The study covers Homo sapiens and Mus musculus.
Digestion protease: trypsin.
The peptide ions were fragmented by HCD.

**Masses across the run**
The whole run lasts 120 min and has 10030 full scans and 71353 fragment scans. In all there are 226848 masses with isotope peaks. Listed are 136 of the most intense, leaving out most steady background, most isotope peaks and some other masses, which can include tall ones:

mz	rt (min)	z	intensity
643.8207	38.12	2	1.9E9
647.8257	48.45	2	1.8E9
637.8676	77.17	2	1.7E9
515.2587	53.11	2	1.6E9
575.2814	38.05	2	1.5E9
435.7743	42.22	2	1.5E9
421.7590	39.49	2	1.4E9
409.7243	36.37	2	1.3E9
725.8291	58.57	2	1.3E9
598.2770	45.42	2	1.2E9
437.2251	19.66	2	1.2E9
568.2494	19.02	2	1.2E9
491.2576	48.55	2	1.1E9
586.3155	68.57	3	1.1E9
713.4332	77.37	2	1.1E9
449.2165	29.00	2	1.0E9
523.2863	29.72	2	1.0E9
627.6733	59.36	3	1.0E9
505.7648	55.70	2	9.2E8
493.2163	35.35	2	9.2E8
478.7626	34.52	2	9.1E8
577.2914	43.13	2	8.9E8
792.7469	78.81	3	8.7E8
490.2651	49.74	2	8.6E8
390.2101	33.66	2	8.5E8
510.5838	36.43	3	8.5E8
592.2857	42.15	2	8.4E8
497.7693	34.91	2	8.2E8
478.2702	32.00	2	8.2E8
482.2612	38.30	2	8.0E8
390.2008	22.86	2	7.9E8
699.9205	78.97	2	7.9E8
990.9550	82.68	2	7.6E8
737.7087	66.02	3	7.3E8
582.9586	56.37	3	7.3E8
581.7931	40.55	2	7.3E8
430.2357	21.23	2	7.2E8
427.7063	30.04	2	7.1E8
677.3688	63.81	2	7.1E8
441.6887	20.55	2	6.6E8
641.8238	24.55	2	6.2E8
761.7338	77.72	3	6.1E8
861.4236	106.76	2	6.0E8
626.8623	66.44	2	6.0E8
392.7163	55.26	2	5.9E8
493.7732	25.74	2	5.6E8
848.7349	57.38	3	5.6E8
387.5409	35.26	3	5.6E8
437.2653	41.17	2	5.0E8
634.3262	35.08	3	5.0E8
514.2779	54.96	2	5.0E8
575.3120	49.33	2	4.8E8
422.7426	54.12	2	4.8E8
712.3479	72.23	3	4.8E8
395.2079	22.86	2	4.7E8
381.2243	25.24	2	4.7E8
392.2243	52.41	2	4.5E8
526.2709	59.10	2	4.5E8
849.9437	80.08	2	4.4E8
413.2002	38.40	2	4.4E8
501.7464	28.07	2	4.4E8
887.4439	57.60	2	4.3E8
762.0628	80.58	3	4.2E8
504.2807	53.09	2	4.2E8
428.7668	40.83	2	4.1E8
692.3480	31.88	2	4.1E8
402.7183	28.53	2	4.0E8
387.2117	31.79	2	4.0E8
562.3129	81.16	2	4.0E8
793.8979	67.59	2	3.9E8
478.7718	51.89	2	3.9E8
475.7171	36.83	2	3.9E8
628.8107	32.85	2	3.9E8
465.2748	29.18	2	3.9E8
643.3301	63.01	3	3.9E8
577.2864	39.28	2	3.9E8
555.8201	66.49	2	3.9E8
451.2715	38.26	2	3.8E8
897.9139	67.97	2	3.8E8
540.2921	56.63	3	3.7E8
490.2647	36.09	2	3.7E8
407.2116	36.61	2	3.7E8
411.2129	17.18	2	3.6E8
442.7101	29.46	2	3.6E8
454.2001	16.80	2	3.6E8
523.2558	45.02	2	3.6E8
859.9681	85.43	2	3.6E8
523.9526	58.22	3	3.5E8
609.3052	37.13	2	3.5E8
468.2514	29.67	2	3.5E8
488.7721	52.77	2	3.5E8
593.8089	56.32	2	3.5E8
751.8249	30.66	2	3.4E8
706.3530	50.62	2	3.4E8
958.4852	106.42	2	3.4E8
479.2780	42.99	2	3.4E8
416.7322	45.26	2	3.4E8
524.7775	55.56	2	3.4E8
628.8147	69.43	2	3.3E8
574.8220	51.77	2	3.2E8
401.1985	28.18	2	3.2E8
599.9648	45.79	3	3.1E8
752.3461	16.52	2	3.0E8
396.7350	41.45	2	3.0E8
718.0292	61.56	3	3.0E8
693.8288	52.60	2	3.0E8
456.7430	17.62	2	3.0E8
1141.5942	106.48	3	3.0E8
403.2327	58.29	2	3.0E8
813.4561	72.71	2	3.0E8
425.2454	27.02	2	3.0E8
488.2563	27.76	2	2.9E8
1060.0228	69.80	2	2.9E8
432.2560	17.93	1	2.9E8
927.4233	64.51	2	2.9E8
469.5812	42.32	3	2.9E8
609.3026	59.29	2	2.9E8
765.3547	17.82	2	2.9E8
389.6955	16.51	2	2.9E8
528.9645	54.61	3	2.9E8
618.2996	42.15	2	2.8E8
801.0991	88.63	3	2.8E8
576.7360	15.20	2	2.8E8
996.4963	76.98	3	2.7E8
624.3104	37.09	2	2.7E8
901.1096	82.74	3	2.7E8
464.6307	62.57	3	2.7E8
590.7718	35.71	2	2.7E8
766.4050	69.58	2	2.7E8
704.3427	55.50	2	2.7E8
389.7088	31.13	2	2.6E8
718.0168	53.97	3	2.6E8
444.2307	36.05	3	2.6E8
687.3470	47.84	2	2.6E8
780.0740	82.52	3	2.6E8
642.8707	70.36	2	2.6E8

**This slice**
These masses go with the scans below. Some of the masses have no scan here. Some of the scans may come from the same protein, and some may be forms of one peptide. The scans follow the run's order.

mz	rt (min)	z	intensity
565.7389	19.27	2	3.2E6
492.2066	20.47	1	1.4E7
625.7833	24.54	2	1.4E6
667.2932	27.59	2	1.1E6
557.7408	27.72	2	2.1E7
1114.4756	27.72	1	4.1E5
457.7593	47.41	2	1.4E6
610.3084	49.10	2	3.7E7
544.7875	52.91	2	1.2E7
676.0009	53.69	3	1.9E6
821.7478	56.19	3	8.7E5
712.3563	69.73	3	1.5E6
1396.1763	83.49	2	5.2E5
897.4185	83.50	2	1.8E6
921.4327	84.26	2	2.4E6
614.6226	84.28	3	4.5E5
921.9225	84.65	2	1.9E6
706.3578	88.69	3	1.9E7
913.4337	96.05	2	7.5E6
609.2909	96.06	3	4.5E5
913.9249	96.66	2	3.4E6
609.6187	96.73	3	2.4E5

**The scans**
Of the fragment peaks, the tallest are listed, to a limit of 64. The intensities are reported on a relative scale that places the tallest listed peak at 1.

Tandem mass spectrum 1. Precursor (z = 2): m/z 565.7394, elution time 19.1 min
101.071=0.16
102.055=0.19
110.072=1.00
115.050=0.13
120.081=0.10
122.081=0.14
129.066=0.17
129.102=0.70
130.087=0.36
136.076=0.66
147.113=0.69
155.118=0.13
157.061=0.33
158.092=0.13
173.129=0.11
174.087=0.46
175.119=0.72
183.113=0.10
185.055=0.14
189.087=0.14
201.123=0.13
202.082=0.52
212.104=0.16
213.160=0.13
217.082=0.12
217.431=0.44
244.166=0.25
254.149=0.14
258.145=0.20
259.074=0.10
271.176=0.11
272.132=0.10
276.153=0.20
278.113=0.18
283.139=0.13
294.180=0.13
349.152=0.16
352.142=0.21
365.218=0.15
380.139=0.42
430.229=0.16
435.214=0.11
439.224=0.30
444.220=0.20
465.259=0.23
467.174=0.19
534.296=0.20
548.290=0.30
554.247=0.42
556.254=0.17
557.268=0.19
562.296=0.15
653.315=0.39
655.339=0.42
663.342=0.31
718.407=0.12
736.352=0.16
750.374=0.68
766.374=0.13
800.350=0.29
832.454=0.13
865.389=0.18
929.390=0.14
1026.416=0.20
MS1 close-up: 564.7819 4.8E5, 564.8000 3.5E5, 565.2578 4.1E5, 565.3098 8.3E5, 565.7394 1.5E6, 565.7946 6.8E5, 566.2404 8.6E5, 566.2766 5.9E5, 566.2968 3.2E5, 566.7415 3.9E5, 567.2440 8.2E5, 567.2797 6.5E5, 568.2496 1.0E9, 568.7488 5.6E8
Peak labels:
mz,ion
147.113,y1+
276.153,y2+
439.224,y3+
554.247,y4+
653.315,y5+
800.350,y6+
929.390,y7+
202.082,b2+
129.102,y1-H2O+
130.087,y1-NH3+
258.145,y2-H2O+
736.352,y6-CH4SO+
865.389,y7-CH4SO+
185.055,b2-NH3+
174.087,a2+
102.055,imm. E
136.076,imm. Y
Peptide call: NSEM(ox)VDYEK
Confidence: 99%
From: Cadherin-related family member 2 (Cdhr2, E9Q7P9, Mus musculus)

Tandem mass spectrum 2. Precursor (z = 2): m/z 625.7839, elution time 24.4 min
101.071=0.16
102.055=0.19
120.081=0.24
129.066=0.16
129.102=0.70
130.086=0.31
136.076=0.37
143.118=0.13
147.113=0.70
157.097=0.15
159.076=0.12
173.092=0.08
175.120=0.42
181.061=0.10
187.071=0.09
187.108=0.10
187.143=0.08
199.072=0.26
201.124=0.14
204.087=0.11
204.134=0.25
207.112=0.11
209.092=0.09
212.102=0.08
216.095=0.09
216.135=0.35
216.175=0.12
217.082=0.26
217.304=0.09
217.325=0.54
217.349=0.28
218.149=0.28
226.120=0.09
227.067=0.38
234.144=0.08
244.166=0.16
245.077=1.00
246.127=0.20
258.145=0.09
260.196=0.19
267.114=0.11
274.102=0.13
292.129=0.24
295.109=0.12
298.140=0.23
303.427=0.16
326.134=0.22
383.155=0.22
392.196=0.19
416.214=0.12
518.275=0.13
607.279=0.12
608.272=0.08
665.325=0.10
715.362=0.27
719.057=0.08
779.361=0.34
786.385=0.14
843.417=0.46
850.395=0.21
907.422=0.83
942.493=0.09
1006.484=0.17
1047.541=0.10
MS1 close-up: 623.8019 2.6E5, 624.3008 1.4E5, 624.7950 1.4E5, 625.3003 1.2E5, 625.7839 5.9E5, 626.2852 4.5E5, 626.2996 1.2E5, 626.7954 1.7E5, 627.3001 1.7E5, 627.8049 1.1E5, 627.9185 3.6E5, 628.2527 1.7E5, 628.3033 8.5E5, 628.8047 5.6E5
Peak labels:
mz,ion
147.113,y1+
260.196,y2+
518.275,y4+
665.325,y5+
779.361,y6+
850.395,y7+
907.422,y8+
1006.484,y9+
245.077,b2+
129.102,y1-H2O+
130.086,y1-NH3+
715.362,y6-CH4SO+
843.417,y8-CH4SO+
942.493,y9-CH4SO+
227.067,b2-H2O+
326.134,b3-H2O+
383.155,b4-H2O+
102.055,a1+
217.082,a2+
Peptide call: EDVGANM(ox)EEIK
Confidence: 99%
From: Cadherin-related family member 2 (Cdhr2, E9Q7P9, Mus musculus)

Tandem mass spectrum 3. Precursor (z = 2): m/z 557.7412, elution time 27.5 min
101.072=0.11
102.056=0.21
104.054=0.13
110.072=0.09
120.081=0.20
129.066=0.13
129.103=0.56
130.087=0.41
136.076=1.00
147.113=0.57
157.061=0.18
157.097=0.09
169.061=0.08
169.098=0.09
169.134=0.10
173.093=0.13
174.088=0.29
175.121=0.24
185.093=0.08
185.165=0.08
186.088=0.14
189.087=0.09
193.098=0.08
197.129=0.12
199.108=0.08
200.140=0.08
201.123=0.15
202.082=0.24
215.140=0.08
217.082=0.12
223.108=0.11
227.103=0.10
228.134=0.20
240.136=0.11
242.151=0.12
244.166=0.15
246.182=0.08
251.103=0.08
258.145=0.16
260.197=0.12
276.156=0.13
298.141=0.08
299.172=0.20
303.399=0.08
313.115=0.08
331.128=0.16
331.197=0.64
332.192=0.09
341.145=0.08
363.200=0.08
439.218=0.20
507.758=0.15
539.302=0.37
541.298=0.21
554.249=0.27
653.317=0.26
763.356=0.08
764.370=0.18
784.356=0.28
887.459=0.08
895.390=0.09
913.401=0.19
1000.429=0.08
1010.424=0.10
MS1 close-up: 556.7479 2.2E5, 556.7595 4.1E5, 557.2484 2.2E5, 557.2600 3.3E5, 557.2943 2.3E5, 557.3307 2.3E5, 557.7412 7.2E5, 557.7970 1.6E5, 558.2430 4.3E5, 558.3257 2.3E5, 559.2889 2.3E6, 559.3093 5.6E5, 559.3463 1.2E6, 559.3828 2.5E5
Against scan 1, this peptide measures about 16.00 Da lighter. The peaks in common include scan 1's b2+, y1+, y2+, y3+, y4+ and y5+. Shifted by that mass: that scan's y6+ to 784.356, y7+ to 913.401.
Peak labels:
mz,ion
147.113,y1+
276.156,y2+
439.218,y3+
554.249,y4+
653.317,y5+
784.356,y6+
913.401,y7+
1000.429,y8+
202.082,b2+
331.128,b3+
129.103,y1-H2O+
130.087,y1-NH3+
258.145,y2-H2O+
895.390,y7-H2O+
313.115,b3-H2O+
174.088,a2+
189.087,int(SE-CO)
217.082,int(SE)
102.056,imm. E
104.054,imm. M
136.076,imm. Y
Peptide call: NSEMVDYEK
Confidence: 99%
From: Cadherin-related family member 2 (Cdhr2, E9Q7P9, Mus musculus)

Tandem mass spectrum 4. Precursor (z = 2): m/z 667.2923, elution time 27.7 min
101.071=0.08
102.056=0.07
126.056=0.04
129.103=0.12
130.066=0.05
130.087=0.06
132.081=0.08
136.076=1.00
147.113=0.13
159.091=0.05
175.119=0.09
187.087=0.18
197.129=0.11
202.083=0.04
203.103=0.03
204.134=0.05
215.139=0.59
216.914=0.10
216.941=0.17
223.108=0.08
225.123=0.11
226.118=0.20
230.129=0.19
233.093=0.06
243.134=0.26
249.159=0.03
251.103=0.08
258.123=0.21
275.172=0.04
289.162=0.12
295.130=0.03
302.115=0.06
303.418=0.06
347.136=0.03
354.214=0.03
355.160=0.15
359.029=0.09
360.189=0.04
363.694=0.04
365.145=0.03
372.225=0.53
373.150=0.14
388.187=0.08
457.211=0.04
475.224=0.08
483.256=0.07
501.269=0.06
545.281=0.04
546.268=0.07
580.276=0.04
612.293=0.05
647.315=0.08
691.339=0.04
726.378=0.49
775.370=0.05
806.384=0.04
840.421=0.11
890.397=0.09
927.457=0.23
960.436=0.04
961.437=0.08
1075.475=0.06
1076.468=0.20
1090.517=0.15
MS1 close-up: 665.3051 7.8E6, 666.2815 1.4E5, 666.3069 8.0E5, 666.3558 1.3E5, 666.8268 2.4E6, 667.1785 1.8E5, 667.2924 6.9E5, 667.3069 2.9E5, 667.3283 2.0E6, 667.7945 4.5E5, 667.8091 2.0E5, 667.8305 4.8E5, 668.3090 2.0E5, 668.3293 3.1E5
Peak labels:
mz,ion
175.119,y1+
289.162,y2+
475.224,y4+
546.268,y5+
647.315,y6+
775.370,y7+
388.187,y7++
890.397,y8+
961.437,y9+
1076.468,y10+
258.123,b2+
373.150,b3+
230.129,a2+
101.071,imm. Q
159.091,imm. W
Peptide call: AWDADQTAAN(deam)NR
Confidence: 95%
From: Cadherin-related family member 2 (Cdhr2, E9Q7P9, Mus musculus)

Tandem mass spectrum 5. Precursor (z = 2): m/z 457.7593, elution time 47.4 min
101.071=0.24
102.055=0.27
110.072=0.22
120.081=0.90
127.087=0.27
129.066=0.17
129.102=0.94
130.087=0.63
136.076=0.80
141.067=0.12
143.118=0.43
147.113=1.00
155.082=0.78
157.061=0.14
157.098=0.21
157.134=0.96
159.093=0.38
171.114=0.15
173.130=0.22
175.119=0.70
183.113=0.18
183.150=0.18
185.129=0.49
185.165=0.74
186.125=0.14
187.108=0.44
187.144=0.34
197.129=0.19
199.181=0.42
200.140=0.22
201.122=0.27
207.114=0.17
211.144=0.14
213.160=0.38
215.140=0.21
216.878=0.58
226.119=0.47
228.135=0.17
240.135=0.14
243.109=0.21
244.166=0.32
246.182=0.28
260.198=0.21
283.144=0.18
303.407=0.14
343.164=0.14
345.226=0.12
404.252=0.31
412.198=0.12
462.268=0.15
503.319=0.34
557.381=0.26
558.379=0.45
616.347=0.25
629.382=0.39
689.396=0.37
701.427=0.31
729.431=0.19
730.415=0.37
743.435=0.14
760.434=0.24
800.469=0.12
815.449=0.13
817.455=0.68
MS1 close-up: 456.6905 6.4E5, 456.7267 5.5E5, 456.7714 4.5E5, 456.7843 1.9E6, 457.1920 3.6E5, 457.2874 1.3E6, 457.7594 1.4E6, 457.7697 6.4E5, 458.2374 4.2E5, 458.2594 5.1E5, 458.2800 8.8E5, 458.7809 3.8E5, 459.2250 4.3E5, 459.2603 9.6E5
Peak labels:
mz,ion
147.113,y1+
246.182,y2+
404.252,y4+
503.319,y5+
689.396,y6+
760.434,y7+
817.455,y8+
155.082,b2+
226.119,b3+
412.198,b4+
129.102,y1-H2O+
130.087,y1-NH3+
127.087,a2+
159.093,imm. W
Peptide call: PGAWVGTVK
Confidence: 99%
From: Cadherin-related family member 2 (Cdhr2, E9Q7P9, Mus musculus)

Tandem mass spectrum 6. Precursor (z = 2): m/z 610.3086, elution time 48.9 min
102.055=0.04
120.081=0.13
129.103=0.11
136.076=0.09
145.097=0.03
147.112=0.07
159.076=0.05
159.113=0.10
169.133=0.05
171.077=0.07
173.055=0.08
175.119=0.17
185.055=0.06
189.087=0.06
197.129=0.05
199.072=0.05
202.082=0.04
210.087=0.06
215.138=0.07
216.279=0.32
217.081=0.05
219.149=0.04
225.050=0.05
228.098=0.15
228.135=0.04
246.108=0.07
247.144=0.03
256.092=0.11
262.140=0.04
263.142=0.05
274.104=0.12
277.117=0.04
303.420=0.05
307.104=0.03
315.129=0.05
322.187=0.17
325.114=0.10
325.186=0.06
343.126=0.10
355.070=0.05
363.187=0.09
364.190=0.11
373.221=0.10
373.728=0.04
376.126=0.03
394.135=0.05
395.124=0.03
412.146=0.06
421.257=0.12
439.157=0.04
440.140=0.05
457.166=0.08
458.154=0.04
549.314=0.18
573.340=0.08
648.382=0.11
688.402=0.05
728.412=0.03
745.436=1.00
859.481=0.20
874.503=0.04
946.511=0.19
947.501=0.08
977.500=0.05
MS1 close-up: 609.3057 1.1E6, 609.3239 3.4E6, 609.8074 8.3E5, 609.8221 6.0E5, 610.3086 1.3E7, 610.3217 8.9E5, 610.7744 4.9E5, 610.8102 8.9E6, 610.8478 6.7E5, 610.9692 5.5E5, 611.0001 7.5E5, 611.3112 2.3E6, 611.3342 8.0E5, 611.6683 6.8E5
Peak labels:
mz,ion
175.119,y1+
322.187,y2+
421.257,y3+
549.314,y4+
648.382,y5+
745.436,y6+
373.221,y6++
859.481,y7+
946.511,y8+
173.055,b2+
274.104,b3+
728.412,y6-NH3+
256.092,b3-H2O+
343.126,b4-H2O+
457.166,b5-H2O+
458.154,b5-NH3+
246.108,a3+
159.076,int(GT)
169.133,int(PV-CO)
171.077,int(TS-H2O)
189.087,int(TS)
197.129,int(PV)
202.082,int(SN)
219.149,int(VF-CO)
228.135,int(VQ)
247.144,int(VF)
325.186,int(PVQ)
120.081,imm. F
Peptide call: DGTSNPVQVFR
Confidence: 99%
From: Cadherin-related family member 2 (Cdhr2, E9Q7P9, Mus musculus)

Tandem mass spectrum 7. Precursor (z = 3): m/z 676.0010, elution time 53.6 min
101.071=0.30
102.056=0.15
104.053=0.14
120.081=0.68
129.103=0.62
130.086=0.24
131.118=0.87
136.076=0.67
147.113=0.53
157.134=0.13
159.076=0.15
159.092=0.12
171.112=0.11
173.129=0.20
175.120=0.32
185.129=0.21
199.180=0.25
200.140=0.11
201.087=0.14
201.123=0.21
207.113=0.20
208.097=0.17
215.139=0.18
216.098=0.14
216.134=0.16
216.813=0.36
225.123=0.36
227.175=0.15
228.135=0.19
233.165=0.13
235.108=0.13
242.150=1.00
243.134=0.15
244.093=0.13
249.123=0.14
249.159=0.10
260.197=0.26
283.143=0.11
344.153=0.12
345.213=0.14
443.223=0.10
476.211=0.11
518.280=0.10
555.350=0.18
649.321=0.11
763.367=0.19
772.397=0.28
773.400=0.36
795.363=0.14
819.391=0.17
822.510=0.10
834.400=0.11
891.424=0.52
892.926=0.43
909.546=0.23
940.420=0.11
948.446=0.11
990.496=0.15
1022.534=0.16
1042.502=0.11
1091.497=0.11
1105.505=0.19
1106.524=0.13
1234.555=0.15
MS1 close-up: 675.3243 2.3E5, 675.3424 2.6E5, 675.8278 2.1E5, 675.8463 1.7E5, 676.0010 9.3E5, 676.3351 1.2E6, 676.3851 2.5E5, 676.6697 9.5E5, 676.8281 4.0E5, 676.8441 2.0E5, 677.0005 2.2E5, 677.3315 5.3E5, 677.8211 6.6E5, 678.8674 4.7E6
Against scan 2, this peptide measures about 775.43 Da heavier. Shared peaks include scan 2's y1+, y2+ and y4+.
Peak labels:
mz,ion
147.113,y1+
260.197,y2+
518.280,y4+
649.321,y5+
763.367,y6+
834.400,y7+
891.424,y8+
990.496,y9+
1105.505,y10+
1234.555,y11+
892.926,y16++
242.150,b2+
819.391,b15++
129.103,y1-H2O+
130.086,y1-NH3+
948.446,y17-NH3++
225.123,b2-NH3+
228.135,int(VGA)
101.071,imm. Q
102.056,imm. E
104.053,imm. M
120.081,imm. F
Peptide call: LQFSTSKEDVGANMEEIK
Confidence: 99%
From: Cadherin-related family member 2 (Cdhr2, E9Q7P9, Mus musculus)

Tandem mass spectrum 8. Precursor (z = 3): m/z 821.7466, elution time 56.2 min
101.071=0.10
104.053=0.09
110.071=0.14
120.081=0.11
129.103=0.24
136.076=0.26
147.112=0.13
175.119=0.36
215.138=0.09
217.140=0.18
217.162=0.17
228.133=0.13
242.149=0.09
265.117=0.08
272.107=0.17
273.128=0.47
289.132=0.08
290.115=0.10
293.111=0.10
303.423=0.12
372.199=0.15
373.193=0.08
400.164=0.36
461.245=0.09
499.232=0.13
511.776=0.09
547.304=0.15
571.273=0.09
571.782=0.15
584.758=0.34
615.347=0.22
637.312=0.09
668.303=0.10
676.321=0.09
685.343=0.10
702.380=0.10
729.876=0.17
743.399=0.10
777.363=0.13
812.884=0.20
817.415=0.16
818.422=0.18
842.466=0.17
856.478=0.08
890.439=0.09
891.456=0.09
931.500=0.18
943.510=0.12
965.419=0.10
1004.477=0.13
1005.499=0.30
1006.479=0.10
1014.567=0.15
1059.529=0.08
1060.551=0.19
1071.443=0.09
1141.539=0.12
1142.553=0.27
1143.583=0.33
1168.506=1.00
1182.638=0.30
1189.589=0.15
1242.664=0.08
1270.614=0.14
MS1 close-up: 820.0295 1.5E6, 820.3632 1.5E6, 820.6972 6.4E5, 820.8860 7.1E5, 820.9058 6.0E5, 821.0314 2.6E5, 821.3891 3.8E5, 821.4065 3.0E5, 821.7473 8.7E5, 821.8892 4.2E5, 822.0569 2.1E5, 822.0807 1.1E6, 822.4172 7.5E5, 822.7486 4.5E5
Peak labels:
mz,ion
175.119,y1+
668.303,y5+
1168.506,y10+
584.758,y10++
842.466,b8+
1182.638,b12+
511.776,b10-H2O++
547.304,b11-H2O++
104.053,imm. M
136.076,imm. Y
Peptide call: KTPIETTAPTAAIPGTNMYNTDR
Confidence: 90%
From: Cadherin-related family member 2 (Cdhr2, E9Q7P9, Mus musculus)

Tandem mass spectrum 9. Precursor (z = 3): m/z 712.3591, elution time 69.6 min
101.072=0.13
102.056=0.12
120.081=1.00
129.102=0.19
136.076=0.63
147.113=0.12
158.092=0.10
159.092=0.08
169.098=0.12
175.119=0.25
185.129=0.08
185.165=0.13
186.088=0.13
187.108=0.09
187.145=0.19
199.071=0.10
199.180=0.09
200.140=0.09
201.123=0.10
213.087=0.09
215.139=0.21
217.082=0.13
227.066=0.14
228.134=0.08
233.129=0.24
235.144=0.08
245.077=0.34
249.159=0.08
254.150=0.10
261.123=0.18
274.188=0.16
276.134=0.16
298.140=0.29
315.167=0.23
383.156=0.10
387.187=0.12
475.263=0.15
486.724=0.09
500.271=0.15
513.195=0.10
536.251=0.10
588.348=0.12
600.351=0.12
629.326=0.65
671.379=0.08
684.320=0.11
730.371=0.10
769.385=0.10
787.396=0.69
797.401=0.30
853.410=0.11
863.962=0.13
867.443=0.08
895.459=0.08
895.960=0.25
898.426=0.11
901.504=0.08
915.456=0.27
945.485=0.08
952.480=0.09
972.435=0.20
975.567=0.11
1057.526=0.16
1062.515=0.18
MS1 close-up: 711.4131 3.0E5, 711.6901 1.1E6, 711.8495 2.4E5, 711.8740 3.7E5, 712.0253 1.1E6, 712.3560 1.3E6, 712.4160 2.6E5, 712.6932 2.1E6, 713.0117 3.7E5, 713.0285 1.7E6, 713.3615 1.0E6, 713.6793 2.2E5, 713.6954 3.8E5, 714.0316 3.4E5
Peak labels:
mz,ion
175.119,y1+
475.263,y4+
588.348,y5+
901.504,y8+
895.459,y16++
245.077,b2+
158.092,y1-NH3+
227.066,b2-H2O+
383.156,b4-H2O+
102.056,a1+
217.082,a2+
101.072,imm. Q
895.960,y16++ isotope
Peptide call: EDVGANM(ox)EEIKEALIQATR picked at isotope +2
Confidence: 80%
Competing matches: EDVGAN(deam)M(ox)EEIKEALIQATR picked at isotope +1 (confidence 5%)
From: Cadherin-related family member 2 (Cdhr2, E9Q7P9, Mus musculus)

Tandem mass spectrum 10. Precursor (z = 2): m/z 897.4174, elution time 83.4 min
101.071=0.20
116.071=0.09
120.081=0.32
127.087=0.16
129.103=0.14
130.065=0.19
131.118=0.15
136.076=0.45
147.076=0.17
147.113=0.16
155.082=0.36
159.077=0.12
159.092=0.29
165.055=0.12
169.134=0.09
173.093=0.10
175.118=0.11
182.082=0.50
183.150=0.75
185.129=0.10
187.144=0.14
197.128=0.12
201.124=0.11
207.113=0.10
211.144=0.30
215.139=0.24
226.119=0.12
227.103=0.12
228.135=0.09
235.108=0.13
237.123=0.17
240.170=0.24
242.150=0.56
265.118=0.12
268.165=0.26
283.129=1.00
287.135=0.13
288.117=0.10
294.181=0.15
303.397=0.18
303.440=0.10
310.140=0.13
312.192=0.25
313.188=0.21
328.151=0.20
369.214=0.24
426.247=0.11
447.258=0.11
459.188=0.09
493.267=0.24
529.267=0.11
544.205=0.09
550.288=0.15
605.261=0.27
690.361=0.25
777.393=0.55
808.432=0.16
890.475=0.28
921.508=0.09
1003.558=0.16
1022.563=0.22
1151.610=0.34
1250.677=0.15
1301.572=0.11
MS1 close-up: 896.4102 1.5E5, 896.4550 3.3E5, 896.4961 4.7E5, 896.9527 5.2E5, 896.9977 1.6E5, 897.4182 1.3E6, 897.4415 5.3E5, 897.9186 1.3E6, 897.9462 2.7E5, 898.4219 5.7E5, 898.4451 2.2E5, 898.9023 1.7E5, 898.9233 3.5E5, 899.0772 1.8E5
Peak labels:
mz,ion
182.082,y1+
283.129,y2+
493.267,y4+
550.288,y5+
242.150,b2+
313.188,b3+
529.267,b5+
1301.572,b12+
265.118,y2-H2O+
268.165,int(GPI)
288.117,int(ATD)
294.181,int(PIT-H2O)
312.192,int(PIT)
369.214,int(GPIT)
101.071,imm. Q
136.076,imm. Y
159.092,imm. W
Peptide call: IQATDLDGDEWGPITY
Confidence: 90%
From: Cadherin-related family member 2 (Cdhr2, E9Q7P9, Mus musculus)

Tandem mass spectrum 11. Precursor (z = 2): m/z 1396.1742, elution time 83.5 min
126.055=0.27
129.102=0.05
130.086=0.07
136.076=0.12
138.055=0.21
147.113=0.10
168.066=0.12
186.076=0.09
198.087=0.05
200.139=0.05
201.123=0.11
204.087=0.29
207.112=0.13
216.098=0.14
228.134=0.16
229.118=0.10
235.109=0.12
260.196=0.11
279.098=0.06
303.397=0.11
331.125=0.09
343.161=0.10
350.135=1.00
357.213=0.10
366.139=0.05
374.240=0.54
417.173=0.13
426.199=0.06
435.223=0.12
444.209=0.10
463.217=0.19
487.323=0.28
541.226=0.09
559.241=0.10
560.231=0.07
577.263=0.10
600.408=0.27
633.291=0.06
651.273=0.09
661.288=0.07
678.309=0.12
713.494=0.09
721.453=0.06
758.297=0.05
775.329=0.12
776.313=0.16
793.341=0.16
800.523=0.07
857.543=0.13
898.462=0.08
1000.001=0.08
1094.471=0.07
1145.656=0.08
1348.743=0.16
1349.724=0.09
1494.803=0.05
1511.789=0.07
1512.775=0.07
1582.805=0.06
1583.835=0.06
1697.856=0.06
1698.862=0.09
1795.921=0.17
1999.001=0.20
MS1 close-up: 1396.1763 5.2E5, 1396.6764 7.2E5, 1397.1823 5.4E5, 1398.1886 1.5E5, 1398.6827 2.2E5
Peak labels:
mz,ion
147.113,y1+
260.196,y2+
374.240,y3+
487.323,y4+
600.408,y5+
713.494,y6+
800.523,y7+
857.543,y8+
1348.743,y11+
1511.789,y12+
1697.856,y14+
1999.001,y17+
1000.001,y17++
235.109,b2+
350.135,b3+
463.217,b4+
577.263,b5+
678.309,b6+
793.341,b7+
1094.471,b10+
129.102,y1-H2O+
130.086,y1-NH3+
357.213,y3-NH3+
559.241,b5-H2O+
560.231,b5-NH3+
661.288,b6-NH3+
775.329,b7-H2O+
776.313,b7-NH3+
207.112,a2+
435.223,a4+
198.087,int(NT-H2O)
200.139,int(LN-CO)
201.123,int(SL)
216.098,int(NT)
228.134,int(LN)
229.118,int(DL)
279.098,int(YD)
331.125,int(NTD)
343.161,int(DLN)
417.173,int(DPGF)
444.209,int(DLNT)
651.273,int(PGFDAY)
136.076,imm. Y
1698.862,y14+ isotope
Peptide call: AYDLNTDPGFDAYSSN(hexnac)GSLLINIK
Confidence: 65%
Competing matches: AYDLNTDPGFDAYSS(hexnac)NGSLLINIK (confidence 10%); AYDLNTDPGFDAYS(hexnac)SNGSLLINIK (confidence 10%)
From: Cadherin-related family member 2 (Cdhr2, E9Q7P9, Mus musculus)

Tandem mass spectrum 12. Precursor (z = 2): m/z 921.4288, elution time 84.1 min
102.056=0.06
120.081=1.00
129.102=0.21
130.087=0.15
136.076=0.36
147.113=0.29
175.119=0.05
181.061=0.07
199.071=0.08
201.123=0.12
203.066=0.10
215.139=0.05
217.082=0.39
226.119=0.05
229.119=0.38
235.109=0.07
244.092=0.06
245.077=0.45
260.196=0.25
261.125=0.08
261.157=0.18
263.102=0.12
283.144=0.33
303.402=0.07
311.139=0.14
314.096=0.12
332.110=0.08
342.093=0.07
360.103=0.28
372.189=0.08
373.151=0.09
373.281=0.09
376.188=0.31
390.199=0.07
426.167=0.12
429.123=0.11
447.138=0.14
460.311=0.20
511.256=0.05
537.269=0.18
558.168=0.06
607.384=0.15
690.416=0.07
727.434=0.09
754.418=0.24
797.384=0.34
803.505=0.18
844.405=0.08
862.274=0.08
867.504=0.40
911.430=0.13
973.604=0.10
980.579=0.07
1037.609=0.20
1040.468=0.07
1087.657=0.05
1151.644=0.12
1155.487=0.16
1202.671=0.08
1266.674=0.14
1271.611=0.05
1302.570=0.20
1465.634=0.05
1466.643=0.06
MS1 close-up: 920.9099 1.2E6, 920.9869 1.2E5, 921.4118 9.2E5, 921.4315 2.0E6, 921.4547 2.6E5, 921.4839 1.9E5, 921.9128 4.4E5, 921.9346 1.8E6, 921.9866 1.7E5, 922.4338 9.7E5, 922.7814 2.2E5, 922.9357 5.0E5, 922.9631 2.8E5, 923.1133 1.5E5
Peak labels:
mz,ion
147.113,y1+
260.196,y2+
373.281,y3+
460.311,y4+
607.384,y5+
754.418,y6+
867.504,y7+
980.579,y8+
1037.609,y9+
1151.644,y10+
1266.674,y11+
245.077,b2+
360.103,b3+
447.138,b4+
862.274,b8+
129.102,y1-H2O+
130.087,y1-NH3+
690.416,y6-CH4SO+
803.505,y7-CH4SO+
973.604,y9-CH4SO+
1087.657,y10-CH4SO+
1202.671,y11-CH4SO+
342.093,b3-H2O+
429.123,b4-H2O+
558.168,b5-H2O+
217.082,a2+
332.110,a3+
201.123,int(SI)
203.066,int(DS)
235.109,int(FS)
261.125,int(IM(ox))
102.056,imm. E
120.081,imm. F
Peptide call: DEDSEDNGIIM(ox)FSILK
Confidence: 99%
From: Cadherin-related family member 2 (Cdhr2, E9Q7P9, Mus musculus)

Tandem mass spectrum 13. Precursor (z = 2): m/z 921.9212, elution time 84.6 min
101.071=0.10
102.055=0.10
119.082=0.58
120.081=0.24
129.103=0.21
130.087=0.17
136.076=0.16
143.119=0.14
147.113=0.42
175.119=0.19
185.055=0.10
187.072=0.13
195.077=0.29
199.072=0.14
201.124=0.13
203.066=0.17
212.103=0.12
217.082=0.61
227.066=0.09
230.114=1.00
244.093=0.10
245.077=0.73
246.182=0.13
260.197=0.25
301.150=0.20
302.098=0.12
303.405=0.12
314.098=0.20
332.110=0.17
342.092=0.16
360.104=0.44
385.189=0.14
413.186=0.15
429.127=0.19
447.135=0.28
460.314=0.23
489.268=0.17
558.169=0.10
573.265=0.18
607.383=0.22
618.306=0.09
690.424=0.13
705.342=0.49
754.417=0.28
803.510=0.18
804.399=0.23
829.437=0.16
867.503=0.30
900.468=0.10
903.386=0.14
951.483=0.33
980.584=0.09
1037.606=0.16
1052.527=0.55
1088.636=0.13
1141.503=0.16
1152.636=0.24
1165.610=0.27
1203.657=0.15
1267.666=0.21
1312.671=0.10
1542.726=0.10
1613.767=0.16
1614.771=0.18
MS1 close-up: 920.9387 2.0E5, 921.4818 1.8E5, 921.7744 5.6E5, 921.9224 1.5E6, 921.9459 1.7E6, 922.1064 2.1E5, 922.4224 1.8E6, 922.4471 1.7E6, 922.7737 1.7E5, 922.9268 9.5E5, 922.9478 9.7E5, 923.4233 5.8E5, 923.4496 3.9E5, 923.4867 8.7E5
Relative to scan 12, the neutral mass is about 0.98 Da heavier. Shared peaks include scan 12's y1+, y2+, y4+, y5+, y6+, y7+, y8+ and y9+. Moved by the same mass: scan 12's y10+ to 1152.636, y11+ to 1267.666.
Peak labels:
mz,ion
147.113,y1+
260.197,y2+
460.314,y4+
607.383,y5+
754.417,y6+
867.503,y7+
980.584,y8+
1037.606,y9+
1152.636,y10+
1267.666,y11+
245.077,b2+
360.104,b3+
447.135,b4+
129.103,y1-H2O+
130.087,y1-NH3+
1088.636,y10-CH4SO+
1203.657,y11-CH4SO+
227.066,b2-H2O+
342.092,b3-H2O+
429.127,b4-H2O+
558.169,b5-H2O+
217.082,a2+
332.110,a3+
102.055,imm. E
120.081,imm. F
Peptide call: DEDSEDN(deam)GIIM(ox)FSILK
Confidence: 99%
From: Cadherin-related family member 2 (Cdhr2, E9Q7P9, Mus musculus)

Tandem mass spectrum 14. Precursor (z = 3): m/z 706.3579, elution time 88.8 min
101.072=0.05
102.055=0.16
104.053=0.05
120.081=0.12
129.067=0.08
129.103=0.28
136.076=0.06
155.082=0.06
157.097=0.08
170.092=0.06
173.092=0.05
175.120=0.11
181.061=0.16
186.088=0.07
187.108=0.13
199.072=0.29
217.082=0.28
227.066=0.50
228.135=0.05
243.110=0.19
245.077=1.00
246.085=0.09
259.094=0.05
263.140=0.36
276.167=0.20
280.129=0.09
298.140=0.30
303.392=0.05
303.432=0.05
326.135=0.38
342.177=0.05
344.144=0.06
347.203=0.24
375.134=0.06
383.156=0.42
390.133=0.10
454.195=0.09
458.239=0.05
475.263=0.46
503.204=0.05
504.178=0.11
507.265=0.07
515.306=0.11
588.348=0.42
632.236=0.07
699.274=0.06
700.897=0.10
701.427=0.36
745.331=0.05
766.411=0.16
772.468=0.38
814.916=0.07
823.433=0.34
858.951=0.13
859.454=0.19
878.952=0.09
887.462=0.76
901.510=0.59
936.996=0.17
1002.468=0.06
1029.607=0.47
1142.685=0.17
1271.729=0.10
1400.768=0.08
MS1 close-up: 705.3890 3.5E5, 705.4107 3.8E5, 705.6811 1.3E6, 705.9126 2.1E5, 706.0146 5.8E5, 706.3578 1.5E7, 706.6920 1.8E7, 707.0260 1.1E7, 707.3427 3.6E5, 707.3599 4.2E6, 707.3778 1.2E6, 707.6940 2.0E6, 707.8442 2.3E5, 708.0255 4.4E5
Peak labels:
mz,ion
175.120,y1+
276.167,y2+
347.203,y3+
475.263,y4+
588.348,y5+
701.427,y6+
772.468,y7+
901.510,y8+
1029.607,y9+
515.306,y9++
1142.685,y10+
1271.729,y11+
1400.768,y12+
700.897,y12++
766.411,y13++
823.433,y14++
858.951,y15++
887.462,y16++
936.996,y17++
245.077,b2+
344.144,b3+
458.239,y4-NH3+
814.916,y14-NH3++
878.952,y16-NH3++
227.066,b2-H2O+
326.135,b3-H2O+
383.156,b4-H2O+
454.195,b5-H2O+
699.274,b7-H2O+
102.055,a1+
217.082,a2+
129.067,int(GA)
129.103,int(VG-CO)
155.082,int(AT-H2O)
157.097,int(VG)
173.092,int(AT)
186.088,int(AN)
228.135,int(VGA)
243.110,int(GAN)
259.094,int(EE)
342.177,int(VGAN)
375.134,int(NME)
390.133,int(MEE)
504.178,int(NMEE)
101.072,imm. Q
104.053,imm. M
859.454,y15++ isotope
Peptide call: EDVGANMEEIKEALIQATR
Confidence: 99%
From: Cadherin-related family member 2 (Cdhr2, E9Q7P9, Mus musculus)

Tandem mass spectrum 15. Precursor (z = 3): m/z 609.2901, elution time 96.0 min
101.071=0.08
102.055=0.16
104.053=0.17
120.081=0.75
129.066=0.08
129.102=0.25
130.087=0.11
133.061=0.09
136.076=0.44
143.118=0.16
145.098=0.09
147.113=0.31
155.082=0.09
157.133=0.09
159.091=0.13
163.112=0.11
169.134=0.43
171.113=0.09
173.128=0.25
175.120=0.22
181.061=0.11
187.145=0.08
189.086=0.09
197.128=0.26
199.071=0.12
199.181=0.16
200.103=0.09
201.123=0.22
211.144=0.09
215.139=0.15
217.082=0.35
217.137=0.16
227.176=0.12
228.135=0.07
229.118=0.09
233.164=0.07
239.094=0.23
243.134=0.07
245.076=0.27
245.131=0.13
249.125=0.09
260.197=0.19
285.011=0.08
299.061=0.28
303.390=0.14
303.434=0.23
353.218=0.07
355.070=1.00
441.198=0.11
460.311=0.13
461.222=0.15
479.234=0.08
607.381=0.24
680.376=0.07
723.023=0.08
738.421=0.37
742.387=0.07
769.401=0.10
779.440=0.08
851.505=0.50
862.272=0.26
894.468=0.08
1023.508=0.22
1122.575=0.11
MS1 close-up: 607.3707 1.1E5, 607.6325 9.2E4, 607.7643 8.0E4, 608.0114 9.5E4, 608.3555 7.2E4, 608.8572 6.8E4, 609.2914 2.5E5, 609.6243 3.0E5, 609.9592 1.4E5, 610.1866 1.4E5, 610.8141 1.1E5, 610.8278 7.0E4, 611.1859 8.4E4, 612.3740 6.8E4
Against scan 12, the neutral mass is about 15.99 Da lighter. The peaks in common include scan 12's b2+, b8+, y1+, y2+, y4+ and y5+. Shifted by that mass: scan 12's y6+ to 738.421, y7+ to 851.505.
Peak labels:
mz,ion
147.113,y1+
260.197,y2+
187.145,y3++
460.311,y4+
607.381,y5+
738.421,y6+
851.505,y7+
245.076,b2+
862.272,b8+
129.102,y1-H2O+
130.087,y1-NH3+
217.082,a2+
479.234,int(IMFS)
102.055,imm. E
104.053,imm. M
120.081,imm. F
Peptide call: DEDSEDNGIIMFSILK
Confidence: 99%
From: Cadherin-related family member 2 (Cdhr2, E9Q7P9, Mus musculus)

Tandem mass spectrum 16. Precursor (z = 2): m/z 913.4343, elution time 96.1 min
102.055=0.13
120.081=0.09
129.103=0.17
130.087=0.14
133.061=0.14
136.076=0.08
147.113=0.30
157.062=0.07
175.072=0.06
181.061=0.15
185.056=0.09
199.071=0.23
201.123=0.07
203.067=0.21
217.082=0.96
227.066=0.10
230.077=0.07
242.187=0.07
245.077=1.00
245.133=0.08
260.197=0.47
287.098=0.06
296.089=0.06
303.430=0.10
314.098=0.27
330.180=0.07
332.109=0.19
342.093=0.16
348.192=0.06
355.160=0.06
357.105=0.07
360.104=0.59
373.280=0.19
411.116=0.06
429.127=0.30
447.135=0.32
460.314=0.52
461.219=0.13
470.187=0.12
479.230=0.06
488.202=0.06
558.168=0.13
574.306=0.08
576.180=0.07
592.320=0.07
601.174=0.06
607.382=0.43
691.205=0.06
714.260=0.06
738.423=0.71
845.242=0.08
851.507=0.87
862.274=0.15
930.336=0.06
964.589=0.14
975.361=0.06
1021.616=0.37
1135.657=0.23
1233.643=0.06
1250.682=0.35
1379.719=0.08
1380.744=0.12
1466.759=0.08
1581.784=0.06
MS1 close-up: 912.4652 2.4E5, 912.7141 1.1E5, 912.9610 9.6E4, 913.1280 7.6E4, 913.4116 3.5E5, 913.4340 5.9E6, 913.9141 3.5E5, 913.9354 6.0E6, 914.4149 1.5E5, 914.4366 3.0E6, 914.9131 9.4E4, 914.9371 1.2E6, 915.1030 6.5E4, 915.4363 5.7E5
Same neutral mass as scan 15, in a different charge state and at about the same time. Shared peaks include scan 15's b2+, b8+, y1+, y2+, y4+, y5+, y6+ and y7+.
Peak labels:
mz,ion
147.113,y1+
260.197,y2+
373.280,y3+
460.314,y4+
607.382,y5+
738.423,y6+
851.507,y7+
964.589,y8+
1021.616,y9+
1135.657,y10+
1250.682,y11+
1379.719,y12+
1466.759,y13+
1581.784,y14+
245.077,b2+
360.104,b3+
447.135,b4+
576.180,b5+
691.205,b6+
862.274,b8+
975.361,b9+
129.103,y1-H2O+
130.087,y1-NH3+
242.187,y2-H2O+
227.066,b2-H2O+
342.093,b3-H2O+
429.127,b4-H2O+
558.168,b5-H2O+
845.242,b8-NH3+
217.082,a2+
332.109,a3+
175.072,int(DS-CO)
185.056,int(DS-H2O)
201.123,int(SI)
203.067,int(DS)
230.077,int(DN)
245.133,int(IM)
287.098,int(DNG)
330.180,int(FSI-H2O)
348.192,int(FSI)
479.230,int(IMFS)
102.055,imm. E
120.081,imm. F
Peptide call: DEDSEDNGIIMFSILK
Confidence: 99%
From: Cadherin-related family member 2 (Cdhr2, E9Q7P9, Mus musculus)

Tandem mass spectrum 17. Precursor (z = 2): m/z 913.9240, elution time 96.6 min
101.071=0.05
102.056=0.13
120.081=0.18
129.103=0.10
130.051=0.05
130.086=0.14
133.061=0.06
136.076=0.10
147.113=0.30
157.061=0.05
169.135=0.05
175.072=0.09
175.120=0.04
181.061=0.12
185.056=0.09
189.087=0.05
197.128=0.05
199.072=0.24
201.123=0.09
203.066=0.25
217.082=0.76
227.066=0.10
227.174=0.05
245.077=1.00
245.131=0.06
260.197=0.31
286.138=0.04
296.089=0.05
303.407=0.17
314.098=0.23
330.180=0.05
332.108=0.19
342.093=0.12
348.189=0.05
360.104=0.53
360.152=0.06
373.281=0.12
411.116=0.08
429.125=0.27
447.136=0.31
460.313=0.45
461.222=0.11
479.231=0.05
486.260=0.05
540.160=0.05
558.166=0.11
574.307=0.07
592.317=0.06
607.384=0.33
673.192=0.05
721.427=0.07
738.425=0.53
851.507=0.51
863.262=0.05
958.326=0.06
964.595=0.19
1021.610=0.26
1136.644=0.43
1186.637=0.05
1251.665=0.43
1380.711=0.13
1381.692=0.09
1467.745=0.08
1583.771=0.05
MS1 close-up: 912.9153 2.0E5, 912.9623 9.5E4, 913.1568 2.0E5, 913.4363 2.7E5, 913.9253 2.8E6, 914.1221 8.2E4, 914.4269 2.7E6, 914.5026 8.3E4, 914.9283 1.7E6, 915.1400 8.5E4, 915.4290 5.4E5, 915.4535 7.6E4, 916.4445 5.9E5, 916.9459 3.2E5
Against scan 16, this peptide measures about 0.98 Da heavier. Recurring here: that scan's y2+, y3+, y4+, y5+, y6+, y7+, y8+ and y9+. Moved by the same mass: scan 16's b8+ to 863.262, y10+ to 1136.644, y11+ to 1251.665, y12+ to 1380.711, y13+ to 1467.745.
Peak labels:
mz,ion
147.113,y1+
260.197,y2+
373.281,y3+
460.313,y4+
607.384,y5+
738.425,y6+
851.507,y7+
964.595,y8+
1021.610,y9+
1136.644,y10+
1251.665,y11+
1380.711,y12+
1467.745,y13+
245.077,b2+
360.104,b3+
447.136,b4+
863.262,b8+
129.103,y1-H2O+
130.086,y1-NH3+
227.066,b2-H2O+
342.093,b3-H2O+
429.125,b4-H2O+
558.166,b5-H2O+
673.192,b6-H2O+
958.326,b9-H2O+
217.082,a2+
332.108,a3+
175.072,int(DS-CO)
185.056,int(DS-H2O)
201.123,int(SI)
203.066,int(DS)
227.174,int(II)
245.131,int(IM)
286.138,int(N(deam)GI)
479.231,int(IMFS)
102.056,imm. E
120.081,imm. F
Peptide call: DEDSEDN(deam)GIIMFSILK
Confidence: 99%
From: Cadherin-related family member 2 (Cdhr2, E9Q7P9, Mus musculus)

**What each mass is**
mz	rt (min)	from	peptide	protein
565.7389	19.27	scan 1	NSEM(ox)VDYEK	Cdhr2
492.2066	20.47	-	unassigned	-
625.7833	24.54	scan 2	EDVGANM(ox)EEIK	Cdhr2
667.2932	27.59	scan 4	AWDADQTAAN(deam)NR	Cdhr2
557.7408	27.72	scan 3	NSEMVDYEK	Cdhr2
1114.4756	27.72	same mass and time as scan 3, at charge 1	NSEMVDYEK	Cdhr2
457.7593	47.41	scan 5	PGAWVGTVK	Cdhr2
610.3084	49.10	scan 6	DGTSNPVQVFR	Cdhr2
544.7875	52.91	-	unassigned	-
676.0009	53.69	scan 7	LQFSTSKEDVGANMEEIK	Cdhr2
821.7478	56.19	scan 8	KTPIETTAPTAAIPGTNMYNTDR	Cdhr2
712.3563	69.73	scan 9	EDVGANM(ox)EEIKEALIQATR picked at isotope +2 (uncertain)	Cdhr2
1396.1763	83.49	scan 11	AYDLNTDPGFDAYSSN(hexnac)GSLLINIK (site uncertain)	Cdhr2
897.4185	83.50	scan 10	IQATDLDGDEWGPITY	Cdhr2
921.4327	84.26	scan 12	DEDSEDNGIIM(ox)FSILK	Cdhr2
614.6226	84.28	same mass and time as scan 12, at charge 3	DEDSEDNGIIM(ox)FSILK	Cdhr2
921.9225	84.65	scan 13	DEDSEDN(deam)GIIM(ox)FSILK	Cdhr2
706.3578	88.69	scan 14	EDVGANMEEIKEALIQATR	Cdhr2
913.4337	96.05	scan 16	DEDSEDNGIIMFSILK	Cdhr2
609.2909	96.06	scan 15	DEDSEDNGIIMFSILK	Cdhr2
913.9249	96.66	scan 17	DEDSEDN(deam)GIIMFSILK	Cdhr2
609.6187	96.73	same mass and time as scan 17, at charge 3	DEDSEDN(deam)GIIMFSILK	Cdhr2

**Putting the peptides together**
- Scans 1, 2, 3, 4, 5, 6, 7, 8, 9, 10, 11, 12, 13, 14, 15, 16 and 17: 11 peptides of Cadherin-related family member 2 (Cdhr2, E9Q7P9, Mus musculus). These scans cover residues 435-443, 503-518, 708-728, 895-918, 954-969, 976-986, 1049-1074 and 1194-1216 of its 1308 residues.